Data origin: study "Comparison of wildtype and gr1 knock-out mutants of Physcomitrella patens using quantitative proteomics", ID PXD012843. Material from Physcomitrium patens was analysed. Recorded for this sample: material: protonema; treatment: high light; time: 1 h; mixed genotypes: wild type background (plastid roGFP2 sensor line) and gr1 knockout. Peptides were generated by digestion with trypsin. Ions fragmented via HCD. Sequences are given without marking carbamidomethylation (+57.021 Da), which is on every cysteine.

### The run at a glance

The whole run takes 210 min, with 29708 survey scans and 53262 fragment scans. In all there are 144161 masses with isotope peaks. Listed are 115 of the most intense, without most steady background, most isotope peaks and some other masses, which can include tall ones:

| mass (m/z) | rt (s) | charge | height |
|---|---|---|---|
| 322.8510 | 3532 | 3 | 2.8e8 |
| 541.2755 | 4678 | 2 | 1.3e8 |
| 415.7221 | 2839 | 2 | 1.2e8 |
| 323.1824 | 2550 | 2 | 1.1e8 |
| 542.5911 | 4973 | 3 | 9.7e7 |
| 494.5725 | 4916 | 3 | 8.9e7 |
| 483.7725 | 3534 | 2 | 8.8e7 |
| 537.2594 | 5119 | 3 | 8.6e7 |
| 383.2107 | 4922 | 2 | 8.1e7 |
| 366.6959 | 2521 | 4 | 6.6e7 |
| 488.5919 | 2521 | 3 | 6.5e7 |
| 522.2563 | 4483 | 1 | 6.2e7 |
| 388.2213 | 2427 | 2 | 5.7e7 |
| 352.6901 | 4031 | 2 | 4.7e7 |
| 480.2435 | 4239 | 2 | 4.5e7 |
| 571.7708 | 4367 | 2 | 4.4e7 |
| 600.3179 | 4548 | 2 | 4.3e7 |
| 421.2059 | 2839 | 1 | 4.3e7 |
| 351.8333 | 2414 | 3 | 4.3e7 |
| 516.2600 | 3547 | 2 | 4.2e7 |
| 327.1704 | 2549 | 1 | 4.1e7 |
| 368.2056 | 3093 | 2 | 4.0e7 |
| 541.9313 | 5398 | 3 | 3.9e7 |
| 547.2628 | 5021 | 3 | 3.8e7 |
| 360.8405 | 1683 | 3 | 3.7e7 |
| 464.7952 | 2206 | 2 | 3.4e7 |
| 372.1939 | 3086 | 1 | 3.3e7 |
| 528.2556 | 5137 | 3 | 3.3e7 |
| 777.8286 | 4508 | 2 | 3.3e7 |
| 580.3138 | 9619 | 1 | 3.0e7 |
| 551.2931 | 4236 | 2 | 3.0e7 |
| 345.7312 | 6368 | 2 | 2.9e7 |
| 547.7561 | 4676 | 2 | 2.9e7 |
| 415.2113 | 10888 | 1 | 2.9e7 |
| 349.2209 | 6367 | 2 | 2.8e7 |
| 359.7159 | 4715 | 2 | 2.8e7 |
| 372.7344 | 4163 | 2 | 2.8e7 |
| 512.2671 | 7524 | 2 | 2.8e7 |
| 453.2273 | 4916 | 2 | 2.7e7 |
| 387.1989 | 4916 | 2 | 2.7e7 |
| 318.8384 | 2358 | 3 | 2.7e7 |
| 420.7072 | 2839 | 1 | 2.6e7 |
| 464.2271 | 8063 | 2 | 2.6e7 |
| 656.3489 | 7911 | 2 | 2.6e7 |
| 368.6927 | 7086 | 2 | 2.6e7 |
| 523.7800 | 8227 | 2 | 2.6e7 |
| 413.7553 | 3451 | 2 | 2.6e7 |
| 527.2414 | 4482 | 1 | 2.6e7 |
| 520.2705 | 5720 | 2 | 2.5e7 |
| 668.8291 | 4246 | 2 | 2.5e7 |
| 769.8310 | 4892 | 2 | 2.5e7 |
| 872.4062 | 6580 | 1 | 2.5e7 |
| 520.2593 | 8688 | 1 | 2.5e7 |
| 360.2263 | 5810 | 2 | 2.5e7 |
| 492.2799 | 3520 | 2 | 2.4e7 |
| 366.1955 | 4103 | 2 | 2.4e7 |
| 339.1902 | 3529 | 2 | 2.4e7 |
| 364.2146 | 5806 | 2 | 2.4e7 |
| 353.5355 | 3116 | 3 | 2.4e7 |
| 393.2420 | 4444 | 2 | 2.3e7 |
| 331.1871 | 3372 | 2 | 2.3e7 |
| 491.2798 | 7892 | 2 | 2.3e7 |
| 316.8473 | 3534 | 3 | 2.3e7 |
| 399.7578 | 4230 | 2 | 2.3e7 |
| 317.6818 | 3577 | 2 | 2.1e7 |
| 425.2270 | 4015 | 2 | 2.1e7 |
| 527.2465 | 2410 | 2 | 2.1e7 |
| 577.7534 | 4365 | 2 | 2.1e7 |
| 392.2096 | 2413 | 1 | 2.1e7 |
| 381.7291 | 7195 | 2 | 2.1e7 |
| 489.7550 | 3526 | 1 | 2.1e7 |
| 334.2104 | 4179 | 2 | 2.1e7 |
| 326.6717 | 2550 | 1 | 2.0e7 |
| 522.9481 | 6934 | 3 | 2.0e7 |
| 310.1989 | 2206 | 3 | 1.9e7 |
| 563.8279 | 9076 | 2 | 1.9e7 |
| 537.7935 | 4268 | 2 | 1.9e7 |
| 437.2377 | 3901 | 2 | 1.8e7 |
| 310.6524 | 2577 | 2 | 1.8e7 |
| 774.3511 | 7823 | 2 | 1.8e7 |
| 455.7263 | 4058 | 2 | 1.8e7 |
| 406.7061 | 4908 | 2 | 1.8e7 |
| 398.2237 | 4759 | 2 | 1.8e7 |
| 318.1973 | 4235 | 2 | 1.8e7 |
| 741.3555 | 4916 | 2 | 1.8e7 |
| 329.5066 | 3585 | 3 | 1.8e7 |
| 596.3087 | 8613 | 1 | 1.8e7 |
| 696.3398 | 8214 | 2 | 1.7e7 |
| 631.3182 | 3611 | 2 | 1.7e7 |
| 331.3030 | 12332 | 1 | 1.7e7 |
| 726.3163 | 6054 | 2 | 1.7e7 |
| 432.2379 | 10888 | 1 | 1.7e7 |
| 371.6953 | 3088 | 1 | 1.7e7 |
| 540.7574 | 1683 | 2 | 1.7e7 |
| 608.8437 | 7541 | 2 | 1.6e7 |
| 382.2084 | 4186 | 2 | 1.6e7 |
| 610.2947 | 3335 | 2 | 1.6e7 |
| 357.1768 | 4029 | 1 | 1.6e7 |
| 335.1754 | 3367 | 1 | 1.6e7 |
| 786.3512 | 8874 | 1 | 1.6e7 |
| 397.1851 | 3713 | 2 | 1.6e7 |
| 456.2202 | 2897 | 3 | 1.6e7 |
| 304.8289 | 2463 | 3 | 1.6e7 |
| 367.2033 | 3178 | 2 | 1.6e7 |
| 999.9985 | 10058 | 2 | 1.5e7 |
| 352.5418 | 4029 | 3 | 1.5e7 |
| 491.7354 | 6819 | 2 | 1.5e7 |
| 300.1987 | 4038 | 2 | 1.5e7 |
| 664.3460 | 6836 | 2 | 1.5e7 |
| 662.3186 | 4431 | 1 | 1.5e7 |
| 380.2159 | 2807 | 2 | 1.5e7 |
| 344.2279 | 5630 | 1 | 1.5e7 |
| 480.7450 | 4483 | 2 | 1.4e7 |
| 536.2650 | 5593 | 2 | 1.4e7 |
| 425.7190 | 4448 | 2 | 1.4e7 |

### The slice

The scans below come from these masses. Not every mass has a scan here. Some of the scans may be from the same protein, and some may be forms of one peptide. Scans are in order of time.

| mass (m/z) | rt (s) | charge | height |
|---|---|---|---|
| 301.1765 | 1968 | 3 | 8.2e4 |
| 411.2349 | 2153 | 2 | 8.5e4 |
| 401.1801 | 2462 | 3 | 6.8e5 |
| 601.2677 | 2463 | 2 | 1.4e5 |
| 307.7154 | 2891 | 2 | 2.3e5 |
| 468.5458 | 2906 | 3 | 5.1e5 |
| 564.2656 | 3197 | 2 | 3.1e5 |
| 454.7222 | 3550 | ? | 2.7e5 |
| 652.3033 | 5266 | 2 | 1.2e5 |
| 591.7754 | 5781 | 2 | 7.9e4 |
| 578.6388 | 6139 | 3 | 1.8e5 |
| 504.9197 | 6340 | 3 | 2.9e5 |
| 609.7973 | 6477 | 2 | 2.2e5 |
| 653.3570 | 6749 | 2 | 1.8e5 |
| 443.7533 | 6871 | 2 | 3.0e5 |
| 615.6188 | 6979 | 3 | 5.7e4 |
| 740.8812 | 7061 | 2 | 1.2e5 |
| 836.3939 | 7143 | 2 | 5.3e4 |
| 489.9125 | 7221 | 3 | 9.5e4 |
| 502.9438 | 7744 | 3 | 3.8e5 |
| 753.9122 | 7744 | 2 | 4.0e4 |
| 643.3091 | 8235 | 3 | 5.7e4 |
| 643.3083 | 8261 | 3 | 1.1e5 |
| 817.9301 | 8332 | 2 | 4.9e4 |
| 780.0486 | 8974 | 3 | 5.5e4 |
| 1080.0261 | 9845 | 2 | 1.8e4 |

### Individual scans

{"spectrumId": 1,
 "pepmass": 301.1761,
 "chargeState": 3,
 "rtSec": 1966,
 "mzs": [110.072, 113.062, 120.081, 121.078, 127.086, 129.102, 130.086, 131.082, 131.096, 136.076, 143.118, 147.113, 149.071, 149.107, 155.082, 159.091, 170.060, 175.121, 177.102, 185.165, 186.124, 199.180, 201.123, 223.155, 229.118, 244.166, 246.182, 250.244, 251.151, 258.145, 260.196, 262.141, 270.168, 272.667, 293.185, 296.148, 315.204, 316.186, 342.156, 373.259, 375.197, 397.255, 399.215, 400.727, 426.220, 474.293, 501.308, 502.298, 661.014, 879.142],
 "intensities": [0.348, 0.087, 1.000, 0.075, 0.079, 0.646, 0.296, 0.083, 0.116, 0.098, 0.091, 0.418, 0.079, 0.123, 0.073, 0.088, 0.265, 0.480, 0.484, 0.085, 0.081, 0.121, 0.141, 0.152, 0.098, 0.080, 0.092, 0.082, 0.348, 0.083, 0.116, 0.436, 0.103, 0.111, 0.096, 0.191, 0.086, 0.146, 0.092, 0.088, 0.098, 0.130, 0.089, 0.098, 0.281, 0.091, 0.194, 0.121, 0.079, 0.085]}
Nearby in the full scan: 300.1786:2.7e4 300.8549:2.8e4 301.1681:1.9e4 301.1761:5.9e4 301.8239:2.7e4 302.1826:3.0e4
Peptide candidates:
- KKNSEAPK: 60%
- KVDGAGGAVK: 20%
Another sequence also explains some of the peaks.
Source protein: snRNA transcription factor (PpSRD2, A0A0D6CBM7), if the peptide is right
Annotation, taking the likeliest candidate: 129.102 b2++ | 147.113 y1+ | 130.086 y1-NH3+ | 315.204 y3+ | 186.124 b3++ | 244.166 y2+

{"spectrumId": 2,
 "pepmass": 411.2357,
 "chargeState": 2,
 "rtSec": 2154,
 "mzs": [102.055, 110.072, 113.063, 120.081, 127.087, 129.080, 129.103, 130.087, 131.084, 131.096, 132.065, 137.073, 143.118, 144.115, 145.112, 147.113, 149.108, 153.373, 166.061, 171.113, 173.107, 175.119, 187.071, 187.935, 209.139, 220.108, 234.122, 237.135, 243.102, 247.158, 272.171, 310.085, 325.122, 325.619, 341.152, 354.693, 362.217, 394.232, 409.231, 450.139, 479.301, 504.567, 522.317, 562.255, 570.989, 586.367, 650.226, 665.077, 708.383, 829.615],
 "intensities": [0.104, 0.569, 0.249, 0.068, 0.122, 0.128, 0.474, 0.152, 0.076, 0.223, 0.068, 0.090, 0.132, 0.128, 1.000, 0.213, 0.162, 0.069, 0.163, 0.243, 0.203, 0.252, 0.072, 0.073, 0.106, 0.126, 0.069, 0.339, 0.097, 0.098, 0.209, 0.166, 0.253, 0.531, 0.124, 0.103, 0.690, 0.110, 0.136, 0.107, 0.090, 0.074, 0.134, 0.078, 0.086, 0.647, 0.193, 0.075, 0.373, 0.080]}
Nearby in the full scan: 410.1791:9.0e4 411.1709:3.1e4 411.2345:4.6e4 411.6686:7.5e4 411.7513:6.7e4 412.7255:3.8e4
Peptide candidates:
- LGELHPR: 99%
Source protein: Phospholipase D (LOC112291313, A0A2K1JHA5)
Annotation: 110.072 Imm-H | 708.383 y6+ | 175.119 y1+ | 171.113 b2+ | 272.171 y2+ | 409.231 y3+ | 522.317 y4+ | 143.118 a2+ | 102.055 Imm-E | 354.693 y6++

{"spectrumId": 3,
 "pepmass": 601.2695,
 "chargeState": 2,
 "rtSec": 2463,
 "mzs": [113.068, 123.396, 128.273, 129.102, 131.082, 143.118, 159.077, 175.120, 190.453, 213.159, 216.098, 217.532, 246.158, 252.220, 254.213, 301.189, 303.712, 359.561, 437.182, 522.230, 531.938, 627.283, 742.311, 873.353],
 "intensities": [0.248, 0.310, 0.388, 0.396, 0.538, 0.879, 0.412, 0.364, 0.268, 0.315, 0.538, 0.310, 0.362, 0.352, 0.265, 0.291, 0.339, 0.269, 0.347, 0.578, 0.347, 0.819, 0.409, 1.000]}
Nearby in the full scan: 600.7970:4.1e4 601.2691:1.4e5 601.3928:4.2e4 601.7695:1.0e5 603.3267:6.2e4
Peptide candidates:
- SAGIMDHDEAR: 99%
Source protein: Predicted protein (LOC112279359, A9RB78)
Annotation: 873.353 y7+ | 627.283 y5+ | 522.230 y9++ | 131.082 a2+ | 216.098 b3+ | 159.077 b2+ | 742.311 y6+ | 175.120 y1+ | 246.158 y2+ | 437.182 y7++

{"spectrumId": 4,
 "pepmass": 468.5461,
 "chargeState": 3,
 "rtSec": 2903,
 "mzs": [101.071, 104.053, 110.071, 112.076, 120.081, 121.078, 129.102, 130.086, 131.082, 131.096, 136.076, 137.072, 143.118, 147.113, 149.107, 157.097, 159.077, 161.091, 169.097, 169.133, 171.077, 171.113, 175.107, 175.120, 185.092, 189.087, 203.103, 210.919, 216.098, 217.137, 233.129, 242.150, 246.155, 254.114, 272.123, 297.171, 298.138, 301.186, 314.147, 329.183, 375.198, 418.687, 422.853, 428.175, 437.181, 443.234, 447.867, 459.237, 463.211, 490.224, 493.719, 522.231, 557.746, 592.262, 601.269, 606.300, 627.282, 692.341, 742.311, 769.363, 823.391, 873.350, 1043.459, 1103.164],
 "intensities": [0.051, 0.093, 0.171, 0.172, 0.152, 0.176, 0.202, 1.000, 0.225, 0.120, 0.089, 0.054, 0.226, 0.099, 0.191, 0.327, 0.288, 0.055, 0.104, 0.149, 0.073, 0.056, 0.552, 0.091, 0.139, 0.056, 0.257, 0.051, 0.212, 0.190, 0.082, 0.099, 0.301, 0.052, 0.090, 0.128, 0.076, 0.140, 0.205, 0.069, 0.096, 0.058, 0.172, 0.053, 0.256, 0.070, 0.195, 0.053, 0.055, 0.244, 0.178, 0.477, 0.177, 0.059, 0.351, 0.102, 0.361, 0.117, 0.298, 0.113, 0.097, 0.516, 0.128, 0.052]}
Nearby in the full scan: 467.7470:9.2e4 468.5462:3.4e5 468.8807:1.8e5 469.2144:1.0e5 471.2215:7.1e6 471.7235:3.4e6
Compared with scan 3, this peptide measures about 202.09 Da heavier. Shared peaks include scan 3's y1+, y2+, y5+, y6+, y7+, y7++ and y9++.
Peptide candidates:
- TTSAGIMDHDEAR: 99%
Source protein: Predicted protein (LOC112279359, A9RB78)
Annotation: 175.107 a2+ | 873.350 y7+ | 522.231 y9++ | 627.282 y5+ | 601.269 y11++ | 246.155 y2+ | 742.311 y6+ | 159.077 int(SA) | 203.103 b2+ | 437.181 y7++ | 490.224 y4+ | 143.118 int(GI-CO) | 131.082 int(SA-CO) | 216.098 int(SAG) | 314.147 y5++ | 493.719 y8++ | 557.746 y10++ | 110.071 Imm-H | 185.092 b2-H2O+ | 1043.459 y9+ | 242.150 int(AGI) | 375.198 y3+ | 104.053 Imm-M | 175.120 y1+ | 272.123 b3-H2O+ | 171.077 int(TS-H2O) | 329.183 int(SAGI) | 592.262 y11-H2O++ | 171.113 int(GI) | 189.087 int(TS) | 161.091 int(TS-CO) | 428.175 y7-H2O++

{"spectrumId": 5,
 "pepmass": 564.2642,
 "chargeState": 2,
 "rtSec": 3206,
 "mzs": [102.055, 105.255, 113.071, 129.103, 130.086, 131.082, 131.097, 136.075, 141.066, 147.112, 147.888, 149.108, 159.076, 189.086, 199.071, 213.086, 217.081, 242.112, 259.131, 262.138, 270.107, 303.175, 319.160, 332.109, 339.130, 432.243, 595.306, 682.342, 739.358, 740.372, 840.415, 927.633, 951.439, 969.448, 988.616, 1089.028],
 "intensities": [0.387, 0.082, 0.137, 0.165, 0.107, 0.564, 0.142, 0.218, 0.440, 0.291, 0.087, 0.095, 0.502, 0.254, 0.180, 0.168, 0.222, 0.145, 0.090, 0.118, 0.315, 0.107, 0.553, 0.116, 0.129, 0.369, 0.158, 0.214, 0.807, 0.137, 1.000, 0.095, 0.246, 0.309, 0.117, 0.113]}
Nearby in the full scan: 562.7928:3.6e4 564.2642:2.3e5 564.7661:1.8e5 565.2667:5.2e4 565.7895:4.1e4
Peptide candidates:
- ASETGSYLGDK: 99%
Source protein: Uncharacterized protein (LOC112289950, A9SU25)
Annotation: 840.415 y8+ | 739.358 y7+ | 131.082 a2+ | 319.160 y3+ | 159.076 b2+ | 141.066 b2-H2O+ | 102.055 Imm-E | 432.243 y4+ | 270.107 b3-H2O+ | 969.448 y9+ | 147.112 y1+ | 189.086 int(SE-CO) | 951.439 y9-H2O+ | 217.081 int(SE) | 136.075 Imm-Y | 682.342 y6+ | 199.071 int(SE-H2O) | 129.103 y1-H2O+ | 595.306 y5+ | 262.138 y2+ | 130.086 y1-NH3+

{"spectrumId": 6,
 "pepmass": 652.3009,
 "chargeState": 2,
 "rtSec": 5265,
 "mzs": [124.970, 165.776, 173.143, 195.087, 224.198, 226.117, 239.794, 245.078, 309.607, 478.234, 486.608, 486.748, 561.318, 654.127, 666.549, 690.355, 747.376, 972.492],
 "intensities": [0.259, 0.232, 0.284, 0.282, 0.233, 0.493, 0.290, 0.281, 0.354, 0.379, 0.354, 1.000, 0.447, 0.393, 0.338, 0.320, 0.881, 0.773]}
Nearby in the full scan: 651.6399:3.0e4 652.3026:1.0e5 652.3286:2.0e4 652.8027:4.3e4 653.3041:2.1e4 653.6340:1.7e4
Peptide candidates:
- EDSPQGEICIR: 99%
Source protein: Long-chain-fatty-acid--CoA ligase (LOC112280039, A9S4H4)
Annotation: 486.748 y8++ | 747.376 y6+ | 972.492 y8+ | 226.117 int(PQ) | 561.318 y4+ | 478.234 y8-NH3++ | 690.355 y5+ | 245.078 b2+

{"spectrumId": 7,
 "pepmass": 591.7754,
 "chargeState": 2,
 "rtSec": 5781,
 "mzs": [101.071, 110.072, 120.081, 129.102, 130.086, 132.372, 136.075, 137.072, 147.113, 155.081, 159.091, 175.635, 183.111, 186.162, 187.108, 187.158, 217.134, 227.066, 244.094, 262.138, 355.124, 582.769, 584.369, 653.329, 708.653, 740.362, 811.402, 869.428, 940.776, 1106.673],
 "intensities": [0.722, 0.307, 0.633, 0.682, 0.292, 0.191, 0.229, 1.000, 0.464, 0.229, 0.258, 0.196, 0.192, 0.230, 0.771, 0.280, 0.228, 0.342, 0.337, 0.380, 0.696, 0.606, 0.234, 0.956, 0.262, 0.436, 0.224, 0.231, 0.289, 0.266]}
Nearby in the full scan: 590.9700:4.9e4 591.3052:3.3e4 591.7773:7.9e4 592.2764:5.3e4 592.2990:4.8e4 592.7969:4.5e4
Peptide candidates:
- QDQASPFFDK: 99%
Source protein: Long-chain-fatty-acid--CoA ligase (LOC112280039, A9S4H4)
Annotation: 653.329 y5+ | 101.071 a1+ | 355.124 b3-NH3+ | 129.102 y1-H2O+ | 120.081 Imm-F | 582.769 prec-H2O++ | 147.113 y1+ | 740.362 y6+ | 262.138 y2+ | 227.066 b2-NH3+ | 244.094 b2+ | 130.086 y1-NH3+ | 811.402 y7+

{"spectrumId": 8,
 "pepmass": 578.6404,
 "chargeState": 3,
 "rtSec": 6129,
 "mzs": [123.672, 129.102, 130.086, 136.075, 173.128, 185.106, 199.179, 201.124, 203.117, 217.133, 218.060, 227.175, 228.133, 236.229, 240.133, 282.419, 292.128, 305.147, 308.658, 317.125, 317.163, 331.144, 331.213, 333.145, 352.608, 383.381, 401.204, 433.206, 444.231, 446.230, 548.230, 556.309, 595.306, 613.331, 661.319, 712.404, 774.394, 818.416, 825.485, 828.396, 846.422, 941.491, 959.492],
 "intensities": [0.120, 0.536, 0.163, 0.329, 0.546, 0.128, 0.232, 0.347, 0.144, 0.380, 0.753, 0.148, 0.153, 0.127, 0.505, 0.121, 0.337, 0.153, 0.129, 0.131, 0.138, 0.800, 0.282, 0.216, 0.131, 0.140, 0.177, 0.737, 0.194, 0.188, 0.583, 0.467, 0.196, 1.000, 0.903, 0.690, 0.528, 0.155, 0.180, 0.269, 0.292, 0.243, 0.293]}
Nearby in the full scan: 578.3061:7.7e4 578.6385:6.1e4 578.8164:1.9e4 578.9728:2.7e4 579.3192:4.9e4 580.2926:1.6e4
Peptide candidates:
- VTVSKDDTIILDGGGDK isolated at M+1: 90%
Source protein: Uncharacterized protein (LOC112277874, A9T1C2)
Annotation: 613.331 b6-NH3+ | 661.319 y7+ | 433.206 y5+ | 548.230 y6+ | 173.128 a2+ | 129.102 y1-H2O+ | 774.394 y8+ | 201.124 b2+ | 959.492 b9+ | 846.422 b8+ | 828.396 b8-H2O+ | 941.491 b9-H2O+ | 199.179 int(II-CO) | 130.086 y1-NH3+ | 227.175 int(II)

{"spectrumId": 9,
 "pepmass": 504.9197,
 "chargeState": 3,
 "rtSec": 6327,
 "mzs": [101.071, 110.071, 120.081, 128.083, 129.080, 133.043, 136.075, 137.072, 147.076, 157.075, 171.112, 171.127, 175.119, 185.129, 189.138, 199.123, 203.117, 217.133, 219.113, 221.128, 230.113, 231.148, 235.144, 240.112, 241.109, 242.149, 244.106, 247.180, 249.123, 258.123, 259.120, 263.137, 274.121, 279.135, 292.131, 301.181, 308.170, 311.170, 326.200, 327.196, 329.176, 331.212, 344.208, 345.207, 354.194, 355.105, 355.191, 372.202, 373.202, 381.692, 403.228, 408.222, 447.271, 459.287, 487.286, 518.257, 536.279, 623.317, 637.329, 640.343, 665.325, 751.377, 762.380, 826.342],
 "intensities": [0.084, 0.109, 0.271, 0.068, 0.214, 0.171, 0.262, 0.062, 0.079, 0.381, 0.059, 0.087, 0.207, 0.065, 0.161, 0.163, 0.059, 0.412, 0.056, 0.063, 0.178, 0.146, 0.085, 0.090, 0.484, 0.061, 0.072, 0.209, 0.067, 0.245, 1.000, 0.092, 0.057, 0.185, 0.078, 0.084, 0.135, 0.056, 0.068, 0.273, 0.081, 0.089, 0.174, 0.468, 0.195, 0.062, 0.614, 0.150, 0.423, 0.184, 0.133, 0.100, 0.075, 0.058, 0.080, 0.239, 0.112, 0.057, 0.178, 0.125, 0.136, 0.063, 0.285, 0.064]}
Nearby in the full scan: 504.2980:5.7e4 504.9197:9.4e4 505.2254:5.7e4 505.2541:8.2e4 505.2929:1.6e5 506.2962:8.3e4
Peptide candidates:
- AVHLDSQPFDVER: 99%
Source protein: Long-chain-fatty-acid--CoA ligase (LOC112280039, A9S4H4)
Annotation: 762.380 y6+ | 120.081 Imm-F | 518.257 y4+ | 175.119 y1+ | 381.692 y6++ | 665.325 y5+ | 308.170 b3+ | 403.228 y3+ | 536.279 b5+ | 110.071 Imm-H | 101.071 Imm-Q | 751.377 b7+ | 171.112 b2+ | 623.317 b6+

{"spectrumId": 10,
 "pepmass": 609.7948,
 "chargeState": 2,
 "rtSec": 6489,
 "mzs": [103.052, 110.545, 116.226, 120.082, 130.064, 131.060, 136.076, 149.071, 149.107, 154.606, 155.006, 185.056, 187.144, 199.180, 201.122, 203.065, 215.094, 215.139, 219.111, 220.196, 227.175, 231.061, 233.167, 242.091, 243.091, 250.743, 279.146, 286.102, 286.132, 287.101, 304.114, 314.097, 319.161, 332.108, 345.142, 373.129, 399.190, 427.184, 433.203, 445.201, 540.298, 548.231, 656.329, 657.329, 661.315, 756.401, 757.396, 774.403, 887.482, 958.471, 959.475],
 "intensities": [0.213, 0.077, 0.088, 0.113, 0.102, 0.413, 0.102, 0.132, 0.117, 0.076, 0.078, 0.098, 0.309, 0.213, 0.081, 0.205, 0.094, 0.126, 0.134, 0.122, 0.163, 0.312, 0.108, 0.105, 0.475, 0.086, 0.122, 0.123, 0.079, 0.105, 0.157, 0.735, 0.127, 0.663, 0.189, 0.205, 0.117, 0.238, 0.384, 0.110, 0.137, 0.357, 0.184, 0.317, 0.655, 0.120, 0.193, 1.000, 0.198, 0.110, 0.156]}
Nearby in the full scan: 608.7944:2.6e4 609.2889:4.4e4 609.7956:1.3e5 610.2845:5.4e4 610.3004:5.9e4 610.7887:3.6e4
Peptide candidates:
- DDTIILDGGGDK: 99%
Source protein: Uncharacterized protein (LOC112277874, A9T1C2)
Annotation: 774.403 y8+ | 314.097 b3-H2O+ | 332.108 b3+ | 661.315 y7+ | 433.203 y5+ | 548.231 y6+ | 231.061 b2+ | 187.144 int(TI-CO) | 427.184 b4-H2O+ | 199.180 int(II-CO) | 203.065 a2+ | 887.482 y9+ | 227.175 int(II) | 304.114 a3+ | 319.161 y3+ | 215.139 int(TI) | 287.101 int(DGGG)

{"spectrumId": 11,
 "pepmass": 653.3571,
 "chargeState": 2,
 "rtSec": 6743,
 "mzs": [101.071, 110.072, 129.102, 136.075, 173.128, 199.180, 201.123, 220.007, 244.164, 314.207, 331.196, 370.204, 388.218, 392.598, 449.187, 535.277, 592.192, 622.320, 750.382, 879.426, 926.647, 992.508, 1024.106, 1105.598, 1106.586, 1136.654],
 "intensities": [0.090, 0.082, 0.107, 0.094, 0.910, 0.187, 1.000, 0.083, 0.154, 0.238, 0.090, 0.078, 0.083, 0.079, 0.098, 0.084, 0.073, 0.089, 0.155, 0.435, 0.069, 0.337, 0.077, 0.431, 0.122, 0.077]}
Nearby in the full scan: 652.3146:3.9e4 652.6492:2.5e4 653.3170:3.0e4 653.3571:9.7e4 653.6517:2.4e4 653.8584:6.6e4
Peptide candidates:
- TVIIEQSFGSPK: 99%
Source protein: a variant or close relative of Uncharacterized protein (LOC112277874, A9T1C2)
Annotation: 201.123 b2+ | 173.128 a2+ | 879.426 y8+ | 1105.598 y10+ | 992.508 y9+ | 314.207 b3+ | 750.382 y7+ | 244.164 y2+ | 129.102 y1-H2O+ | 331.196 y3+ | 101.071 Imm-Q | 622.320 y6+ | 535.277 y5+ | 388.218 y4+ | 370.204 y4-H2O+

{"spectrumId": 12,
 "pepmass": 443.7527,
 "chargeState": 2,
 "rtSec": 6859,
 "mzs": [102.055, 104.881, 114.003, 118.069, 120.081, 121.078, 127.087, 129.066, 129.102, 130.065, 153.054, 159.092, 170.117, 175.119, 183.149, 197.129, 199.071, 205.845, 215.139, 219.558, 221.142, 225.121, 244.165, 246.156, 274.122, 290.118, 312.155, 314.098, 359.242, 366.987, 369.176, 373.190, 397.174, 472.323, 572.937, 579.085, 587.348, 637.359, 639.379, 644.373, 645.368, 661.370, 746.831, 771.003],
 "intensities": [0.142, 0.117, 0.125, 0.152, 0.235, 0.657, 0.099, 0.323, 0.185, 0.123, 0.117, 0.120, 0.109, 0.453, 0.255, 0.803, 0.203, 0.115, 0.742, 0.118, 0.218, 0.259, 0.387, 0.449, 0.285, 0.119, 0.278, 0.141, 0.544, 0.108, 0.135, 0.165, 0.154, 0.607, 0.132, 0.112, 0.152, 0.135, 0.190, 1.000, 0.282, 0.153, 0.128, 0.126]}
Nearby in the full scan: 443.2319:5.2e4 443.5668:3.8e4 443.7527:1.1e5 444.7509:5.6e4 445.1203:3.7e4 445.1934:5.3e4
Peptide candidates:
- EIGDLLAR: 99%
Source protein: Uncharacterized protein (LOC112277874, A9T1C2)
Annotation: 644.373 y6+ | 215.139 a2+ | 472.323 y4+ | 359.242 y3+ | 175.119 y1+ | 246.156 y2+ | 225.121 b2-H2O+ | 397.174 b4-H2O+ | 587.348 y5+ | 102.055 a1+

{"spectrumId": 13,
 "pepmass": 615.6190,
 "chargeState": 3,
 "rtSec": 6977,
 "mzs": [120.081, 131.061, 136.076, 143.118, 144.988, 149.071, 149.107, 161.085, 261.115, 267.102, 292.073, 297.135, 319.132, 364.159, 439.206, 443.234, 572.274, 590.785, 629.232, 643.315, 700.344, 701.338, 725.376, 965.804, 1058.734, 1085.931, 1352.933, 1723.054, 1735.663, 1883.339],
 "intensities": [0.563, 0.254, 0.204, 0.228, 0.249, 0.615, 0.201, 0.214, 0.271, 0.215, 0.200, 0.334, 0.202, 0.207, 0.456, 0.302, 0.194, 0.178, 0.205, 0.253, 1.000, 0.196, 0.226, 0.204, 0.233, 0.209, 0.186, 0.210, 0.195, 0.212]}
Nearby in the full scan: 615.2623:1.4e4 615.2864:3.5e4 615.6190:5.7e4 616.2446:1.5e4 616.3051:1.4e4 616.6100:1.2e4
Peptide candidates:
- DDFHNPTFAVGAEGGGPR isolated at M+1: 90%
Source protein: Phospholipase D (LOC112291313, A0A2K1JHA5)
Annotation: 700.344 y8+ | 120.081 Imm-F | 443.234 y5+ | 643.315 y7+ | 629.232 b5+ | 572.274 y6+

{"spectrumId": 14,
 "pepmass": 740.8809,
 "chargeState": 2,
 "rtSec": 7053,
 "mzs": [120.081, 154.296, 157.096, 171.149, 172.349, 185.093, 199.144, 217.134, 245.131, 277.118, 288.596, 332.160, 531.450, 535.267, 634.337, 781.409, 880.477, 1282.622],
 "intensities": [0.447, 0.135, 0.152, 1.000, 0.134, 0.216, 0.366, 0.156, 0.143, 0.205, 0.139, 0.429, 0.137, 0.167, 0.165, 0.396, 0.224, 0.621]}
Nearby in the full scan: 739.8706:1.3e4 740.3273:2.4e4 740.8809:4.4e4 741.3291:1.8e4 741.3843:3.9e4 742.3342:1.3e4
Peptide candidates:
- VVGTDEVFVDTTAK: 90%
Source protein: peptidylprolyl isomerase (LOC112293074, A0A2K1J8B9)
Annotation: 171.149 a2+ | 1282.622 y12+ | 120.081 Imm-F | 781.409 y7+ | 199.144 b2+ | 880.477 y8+ | 535.267 y5+ | 634.337 y6+ | 157.096 int(VG)

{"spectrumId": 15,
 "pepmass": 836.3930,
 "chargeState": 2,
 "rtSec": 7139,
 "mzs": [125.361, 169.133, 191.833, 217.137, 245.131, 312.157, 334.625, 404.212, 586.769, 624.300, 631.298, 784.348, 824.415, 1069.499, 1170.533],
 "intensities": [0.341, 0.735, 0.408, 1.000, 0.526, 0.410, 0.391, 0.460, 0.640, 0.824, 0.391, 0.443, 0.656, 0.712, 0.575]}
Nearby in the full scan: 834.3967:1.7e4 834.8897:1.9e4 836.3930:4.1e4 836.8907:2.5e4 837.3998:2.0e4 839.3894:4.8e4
Peptide candidates:
- LMEQTNMSIGYDAAK: 90%
Source protein: Uncharacterized protein (LOC112277874, A9T1C2)
Annotation: 217.137 a2+ | 624.300 y6+ | 1069.499 y10+ | 824.415 y8+ | 1170.533 y11+ | 245.131 b2+ | 404.212 y4+

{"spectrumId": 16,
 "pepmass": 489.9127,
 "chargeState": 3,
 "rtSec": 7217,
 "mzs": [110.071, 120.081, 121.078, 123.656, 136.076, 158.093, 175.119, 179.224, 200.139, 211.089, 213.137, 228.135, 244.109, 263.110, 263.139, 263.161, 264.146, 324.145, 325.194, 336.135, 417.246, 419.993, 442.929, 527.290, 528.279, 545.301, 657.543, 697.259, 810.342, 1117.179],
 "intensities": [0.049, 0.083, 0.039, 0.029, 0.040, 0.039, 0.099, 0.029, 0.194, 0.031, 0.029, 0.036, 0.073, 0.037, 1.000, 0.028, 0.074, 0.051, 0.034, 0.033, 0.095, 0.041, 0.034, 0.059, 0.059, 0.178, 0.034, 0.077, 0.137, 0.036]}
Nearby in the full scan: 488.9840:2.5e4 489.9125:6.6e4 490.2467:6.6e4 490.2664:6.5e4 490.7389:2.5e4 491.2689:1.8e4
Peptide candidates:
- WHEDELIQIER: 99%
Source protein: Phospholipase D (LOC112291313, A0A2K1JHA5)
Annotation: 545.301 y4+ | 810.342 b6+ | 175.119 y1+ | 417.246 y3+ | 697.259 b5+ | 528.279 y4-NH3+ | 527.290 y4-H2O+ | 324.145 b2+ | 110.071 Imm-H | 158.093 y1-NH3+

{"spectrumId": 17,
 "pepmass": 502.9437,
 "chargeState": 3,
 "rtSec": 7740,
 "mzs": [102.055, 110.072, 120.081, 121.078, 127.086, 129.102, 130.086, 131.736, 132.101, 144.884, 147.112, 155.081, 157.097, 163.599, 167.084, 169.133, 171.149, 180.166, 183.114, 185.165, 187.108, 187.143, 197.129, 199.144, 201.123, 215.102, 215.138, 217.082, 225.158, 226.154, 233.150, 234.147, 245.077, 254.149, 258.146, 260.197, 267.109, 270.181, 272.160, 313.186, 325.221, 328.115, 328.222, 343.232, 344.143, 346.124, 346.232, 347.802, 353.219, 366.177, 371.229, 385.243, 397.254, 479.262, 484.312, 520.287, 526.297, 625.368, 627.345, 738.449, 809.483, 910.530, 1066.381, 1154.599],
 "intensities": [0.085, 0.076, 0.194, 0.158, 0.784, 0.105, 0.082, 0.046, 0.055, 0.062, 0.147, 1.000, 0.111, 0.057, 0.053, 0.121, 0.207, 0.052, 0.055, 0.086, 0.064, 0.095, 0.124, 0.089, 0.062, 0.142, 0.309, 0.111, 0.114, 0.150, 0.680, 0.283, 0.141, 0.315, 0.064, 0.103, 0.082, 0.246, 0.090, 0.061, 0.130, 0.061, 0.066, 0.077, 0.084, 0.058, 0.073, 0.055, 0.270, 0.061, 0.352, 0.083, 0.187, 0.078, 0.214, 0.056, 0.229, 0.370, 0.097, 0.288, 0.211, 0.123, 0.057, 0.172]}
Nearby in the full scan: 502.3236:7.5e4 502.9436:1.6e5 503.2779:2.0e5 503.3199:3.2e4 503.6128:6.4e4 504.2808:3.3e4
Peptide candidates:
- GPVVDETALVEHLK: 99%
Source protein: glycerate dehydrogenase (LOC112294925, A9RE03)
Annotation: 155.081 b2+ | 127.086 a2+ | 625.368 y5+ | 254.149 b3+ | 738.449 y6+ | 353.219 b4+ | 526.297 y4+ | 809.483 y7+ | 171.149 int(VV-CO) | 397.254 y3+ | 1154.599 y10+ | 226.154 a3+ | 147.112 y1+ | 215.102 int(VD) | 245.077 int(DE) | 325.221 a4+ | 197.129 int(PV) | 910.530 y8+ | 169.133 int(PV-CO) | 217.082 int(DE-CO) | 129.102 y1-H2O+ | 260.197 y2+ | 627.345 y11++ | 199.144 int(VV) | 102.055 Imm-E | 344.143 int(VDE) | 385.243 int(TALV) | 130.086 y1-NH3+ | 267.109 int(EH) | 479.262 int(LVEH) | 110.072 Imm-H | 187.108 int(VD-CO) | 313.186 y5++ | 328.115 int(DET-H2O) | 366.177 int(VEH) | 346.124 int(DET) | 520.287 y9++

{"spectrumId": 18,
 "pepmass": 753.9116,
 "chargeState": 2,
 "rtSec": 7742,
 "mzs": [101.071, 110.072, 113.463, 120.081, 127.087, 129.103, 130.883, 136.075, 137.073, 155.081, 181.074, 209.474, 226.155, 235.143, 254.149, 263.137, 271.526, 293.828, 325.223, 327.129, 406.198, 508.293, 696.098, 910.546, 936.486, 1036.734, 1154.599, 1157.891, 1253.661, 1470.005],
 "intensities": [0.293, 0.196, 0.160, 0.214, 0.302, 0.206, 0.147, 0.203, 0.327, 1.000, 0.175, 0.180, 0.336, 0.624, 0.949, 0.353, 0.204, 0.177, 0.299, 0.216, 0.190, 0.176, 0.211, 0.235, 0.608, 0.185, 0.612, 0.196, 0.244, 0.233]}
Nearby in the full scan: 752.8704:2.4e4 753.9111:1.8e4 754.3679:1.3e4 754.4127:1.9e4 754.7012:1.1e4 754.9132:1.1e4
The same neutral mass as scan 17, at another charge and at about the same time. The peaks in common include that scan's b2+, b3+ and y10+.
Peptide candidates:
- GPVVDETALVEHLK: 90%
Source protein: glycerate dehydrogenase (LOC112294925, A9RE03)
Annotation: 155.081 b2+ | 254.149 b3+ | 1154.599 y10+ | 226.155 a3+ | 137.073 b2-H2O+ | 127.087 a2+ | 1253.661 y11+ | 129.103 y1-H2O+ | 110.072 Imm-H | 508.293 y4-H2O+

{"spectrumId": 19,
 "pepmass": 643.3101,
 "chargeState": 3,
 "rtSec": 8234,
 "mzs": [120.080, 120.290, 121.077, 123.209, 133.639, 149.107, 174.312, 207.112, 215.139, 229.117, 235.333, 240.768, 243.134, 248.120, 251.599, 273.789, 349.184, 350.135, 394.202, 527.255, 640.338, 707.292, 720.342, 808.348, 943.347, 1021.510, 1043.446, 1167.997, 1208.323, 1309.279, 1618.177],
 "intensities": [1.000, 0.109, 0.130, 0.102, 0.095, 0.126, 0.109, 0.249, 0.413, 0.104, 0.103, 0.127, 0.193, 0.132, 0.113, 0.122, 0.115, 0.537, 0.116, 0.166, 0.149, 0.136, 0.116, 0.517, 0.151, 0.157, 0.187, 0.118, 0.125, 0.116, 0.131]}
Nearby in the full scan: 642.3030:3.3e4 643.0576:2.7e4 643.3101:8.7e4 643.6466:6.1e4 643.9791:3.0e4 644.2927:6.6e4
Peptide candidates:
- RPSEGIFSFVTDNESSR: 90%
Source protein: AB hydrolase-1 domain-containing protein (LOC112294021, A9RSZ8)
Annotation: 120.080 Imm-F | 808.348 y7+ | 527.255 b5+ | 1021.510 b9+ | 640.338 b6+ | 707.292 y6+ | 394.202 b7++ | 349.184 y3+

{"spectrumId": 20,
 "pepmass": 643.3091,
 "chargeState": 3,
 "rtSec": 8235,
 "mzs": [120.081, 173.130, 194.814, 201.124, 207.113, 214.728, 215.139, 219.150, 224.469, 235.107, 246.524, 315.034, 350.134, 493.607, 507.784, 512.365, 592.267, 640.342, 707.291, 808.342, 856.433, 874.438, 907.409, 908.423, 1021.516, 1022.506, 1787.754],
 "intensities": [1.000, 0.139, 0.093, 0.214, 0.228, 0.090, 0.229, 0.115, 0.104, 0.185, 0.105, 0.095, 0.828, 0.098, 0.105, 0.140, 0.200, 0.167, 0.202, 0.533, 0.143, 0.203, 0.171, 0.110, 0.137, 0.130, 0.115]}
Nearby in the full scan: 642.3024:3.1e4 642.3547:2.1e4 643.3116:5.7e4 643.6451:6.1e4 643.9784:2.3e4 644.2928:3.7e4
The same precursor as scan 19 and at about the same time. Shared peaks include that scan's b6+, b9+, y6+ and y7+.
Peptide candidates:
- RPSEGIFSFVTDNESSR: 90%
Source protein: AB hydrolase-1 domain-containing protein (LOC112294021, A9RSZ8)
Annotation: 120.081 Imm-F | 808.342 y7+ | 207.113 int(FS-CO) | 201.124 int(VT) | 874.438 b8+ | 707.291 y6+ | 592.267 y5+ | 235.107 int(FS) | 907.409 y8+ | 640.342 b6+ | 856.433 b8-H2O+ | 173.130 int(VT-CO) | 1021.516 b9+

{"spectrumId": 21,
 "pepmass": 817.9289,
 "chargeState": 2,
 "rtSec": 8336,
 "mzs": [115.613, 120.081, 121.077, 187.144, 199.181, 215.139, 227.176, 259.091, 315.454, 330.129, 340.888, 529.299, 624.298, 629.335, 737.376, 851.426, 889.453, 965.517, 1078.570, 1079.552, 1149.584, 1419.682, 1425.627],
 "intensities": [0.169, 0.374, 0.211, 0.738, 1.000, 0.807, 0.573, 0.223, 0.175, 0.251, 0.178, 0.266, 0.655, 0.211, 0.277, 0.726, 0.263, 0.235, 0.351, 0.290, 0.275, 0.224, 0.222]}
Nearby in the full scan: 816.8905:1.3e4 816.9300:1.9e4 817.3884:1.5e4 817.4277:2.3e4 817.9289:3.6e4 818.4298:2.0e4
Peptide candidates:
- LLEEANLNIGYDAAK isolated at M+1: 85%
Source protein: a variant or close relative of Uncharacterized protein (LOC112277874, A9T1C2)
Annotation: 199.181 a2+ | 851.426 y8+ | 624.298 y6+ | 227.176 b2+ | 1078.570 y10+ | 737.376 y7+ | 1149.584 y11+ | 330.129 int(EEA) | 259.091 int(EE)

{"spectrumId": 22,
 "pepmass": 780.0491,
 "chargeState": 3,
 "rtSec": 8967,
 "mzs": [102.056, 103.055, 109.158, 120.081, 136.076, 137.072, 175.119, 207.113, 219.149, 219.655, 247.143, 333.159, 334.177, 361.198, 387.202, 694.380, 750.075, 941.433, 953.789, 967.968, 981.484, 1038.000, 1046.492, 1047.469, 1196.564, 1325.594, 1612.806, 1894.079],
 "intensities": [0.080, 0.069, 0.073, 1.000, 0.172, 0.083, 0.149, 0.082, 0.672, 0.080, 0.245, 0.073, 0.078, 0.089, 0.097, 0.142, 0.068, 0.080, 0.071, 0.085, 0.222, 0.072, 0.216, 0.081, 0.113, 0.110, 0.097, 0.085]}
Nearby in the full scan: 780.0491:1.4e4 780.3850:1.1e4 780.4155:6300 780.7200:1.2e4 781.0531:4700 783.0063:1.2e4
Peptide candidates:
- FVSAYGQFLESQGETPVHWR: 90%
Source protein: glycerate dehydrogenase (LOC112294925, A9RE03)
Annotation: 120.081 Imm-F | 219.149 a2+ | 247.143 b2+ | 981.484 y8+ | 1046.492 y18++ | 136.076 Imm-Y | 175.119 y1+ | 694.380 y5+ | 1196.564 y10+ | 387.202 b4-H2O+ | 361.198 y2+ | 102.056 Imm-E | 334.177 b3+ | 1038.000 y18-NH3++

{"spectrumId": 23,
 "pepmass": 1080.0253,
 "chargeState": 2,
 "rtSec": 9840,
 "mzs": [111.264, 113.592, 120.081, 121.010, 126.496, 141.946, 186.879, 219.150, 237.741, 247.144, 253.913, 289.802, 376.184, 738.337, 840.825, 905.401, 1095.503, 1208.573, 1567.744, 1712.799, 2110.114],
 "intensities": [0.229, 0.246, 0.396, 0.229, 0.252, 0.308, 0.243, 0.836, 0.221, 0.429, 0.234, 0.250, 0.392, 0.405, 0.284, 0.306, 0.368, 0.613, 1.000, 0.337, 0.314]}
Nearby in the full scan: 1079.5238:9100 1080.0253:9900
Peptide candidates:
- FVEAGSPYVLELDDADVYR isolated at M+1: 90%
Source protein: AB hydrolase-1 domain-containing protein (LOC112294021, A9RSZ8)
Annotation: 1567.744 y13+ | 219.150 a2+ | 1208.573 y10+ | 247.144 b2+ | 738.337 y6+ | 120.081 Imm-F | 376.184 b3+ | 1095.503 y9+

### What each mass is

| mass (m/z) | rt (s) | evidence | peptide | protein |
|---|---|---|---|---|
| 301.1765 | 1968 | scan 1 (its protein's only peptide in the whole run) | KKNSEAPK (uncertain) | PpSRD2, if the peptide is right (rests on one peptide) |
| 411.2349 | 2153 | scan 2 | LGELHPR | Phospholipase D (A0A2K1JHA5) |
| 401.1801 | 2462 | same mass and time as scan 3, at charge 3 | SAGIMDHDEAR | Predicted protein (A9RB78) |
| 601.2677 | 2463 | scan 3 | SAGIMDHDEAR | Predicted protein (A9RB78) |
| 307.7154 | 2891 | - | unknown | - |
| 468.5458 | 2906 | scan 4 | TTSAGIMDHDEAR | Predicted protein (A9RB78) |
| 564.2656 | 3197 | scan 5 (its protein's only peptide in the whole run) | ASETGSYLGDK | Uncharacterized protein (A9SU25) (rests on one peptide) |
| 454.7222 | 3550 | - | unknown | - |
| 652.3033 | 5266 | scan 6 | EDSPQGEICIR | Long-chain-fatty-acid--CoA ligase (A9S4H4) |
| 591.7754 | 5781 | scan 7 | QDQASPFFDK | Long-chain-fatty-acid--CoA ligase (A9S4H4) |
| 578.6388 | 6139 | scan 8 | VTVSKDDTIILDGGGDK isolated at M+1 | Uncharacterized protein (A9T1C2) |
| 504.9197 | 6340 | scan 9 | AVHLDSQPFDVER | Long-chain-fatty-acid--CoA ligase (A9S4H4) |
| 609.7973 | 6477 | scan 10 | DDTIILDGGGDK | Uncharacterized protein (A9T1C2) |
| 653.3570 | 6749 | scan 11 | TVIIEQSFGSPK | a variant or close relative of Uncharacterized protein (A9T1C2) |
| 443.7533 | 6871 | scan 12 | EIGDLLAR | Uncharacterized protein (A9T1C2) |
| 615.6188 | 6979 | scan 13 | DDFHNPTFAVGAEGGGPR isolated at M+1 | Phospholipase D (A0A2K1JHA5) |
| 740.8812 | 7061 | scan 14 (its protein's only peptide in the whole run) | VVGTDEVFVDTTAK | peptidylprolyl isomerase (A0A2K1J8B9) (rests on one peptide) |
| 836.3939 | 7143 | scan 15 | LMEQTNMSIGYDAAK | Uncharacterized protein (A9T1C2) |
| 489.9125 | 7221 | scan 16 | WHEDELIQIER | Phospholipase D (A0A2K1JHA5) |
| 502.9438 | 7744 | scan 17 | GPVVDETALVEHLK | glycerate dehydrogenase (A9RE03) |
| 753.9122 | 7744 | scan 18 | GPVVDETALVEHLK | glycerate dehydrogenase (A9RE03) |
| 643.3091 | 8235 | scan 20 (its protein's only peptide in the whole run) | RPSEGIFSFVTDNESSR | AB hydrolase-1 domain-containing protein (A9RSZ8) (rests on one peptide) |
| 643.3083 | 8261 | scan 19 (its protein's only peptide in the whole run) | RPSEGIFSFVTDNESSR | AB hydrolase-1 domain-containing protein (A9RSZ8) (rests on one peptide) |
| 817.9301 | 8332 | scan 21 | LLEEANLNIGYDAAK isolated at M+1 | a variant or close relative of Uncharacterized protein (A9T1C2) |
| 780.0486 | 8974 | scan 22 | FVSAYGQFLESQGETPVHWR | glycerate dehydrogenase (A9RE03) |
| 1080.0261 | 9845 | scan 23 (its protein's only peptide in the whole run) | FVEAGSPYVLELDDADVYR isolated at M+1 | AB hydrolase-1 domain-containing protein (A9RSZ8) (rests on one peptide) |

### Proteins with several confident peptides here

- Scans 2, 13 and 16: 3 peptides of Phospholipase D (LOC112291313, A0A2K1JHA5). These scans cover residues 495-512, 544-554 and 730-736 of its 934 residues.
- Scans 3 and 4: 2 peptides of Predicted protein (LOC112279359, A9RB78). These scans cover residues 105-117 of its 130 residues.
- Scans 6, 7 and 9: 3 peptides of Long-chain-fatty-acid--CoA ligase (LOC112280039, A9S4H4). These scans cover residues 364-373, 464-474 and 617-629 of its 662 residues.
- Scans 8, 10, 11, 12, 15 and 21: 6 peptides of Uncharacterized protein (LOC112277874, A9T1C2) or of its close relatives.
- Scans 17, 18 and 22: 2 peptides of glycerate dehydrogenase (LOC112294925, A9RE03). These scans cover residues 207-226 and 275-288 of its 385 residues.
- Scans 19, 20 and 23: 2 peptides of AB hydrolase-1 domain-containing protein (LOC112294021, A9RSZ8). These scans cover residues 64-80 and 272-290 of its 388 residues.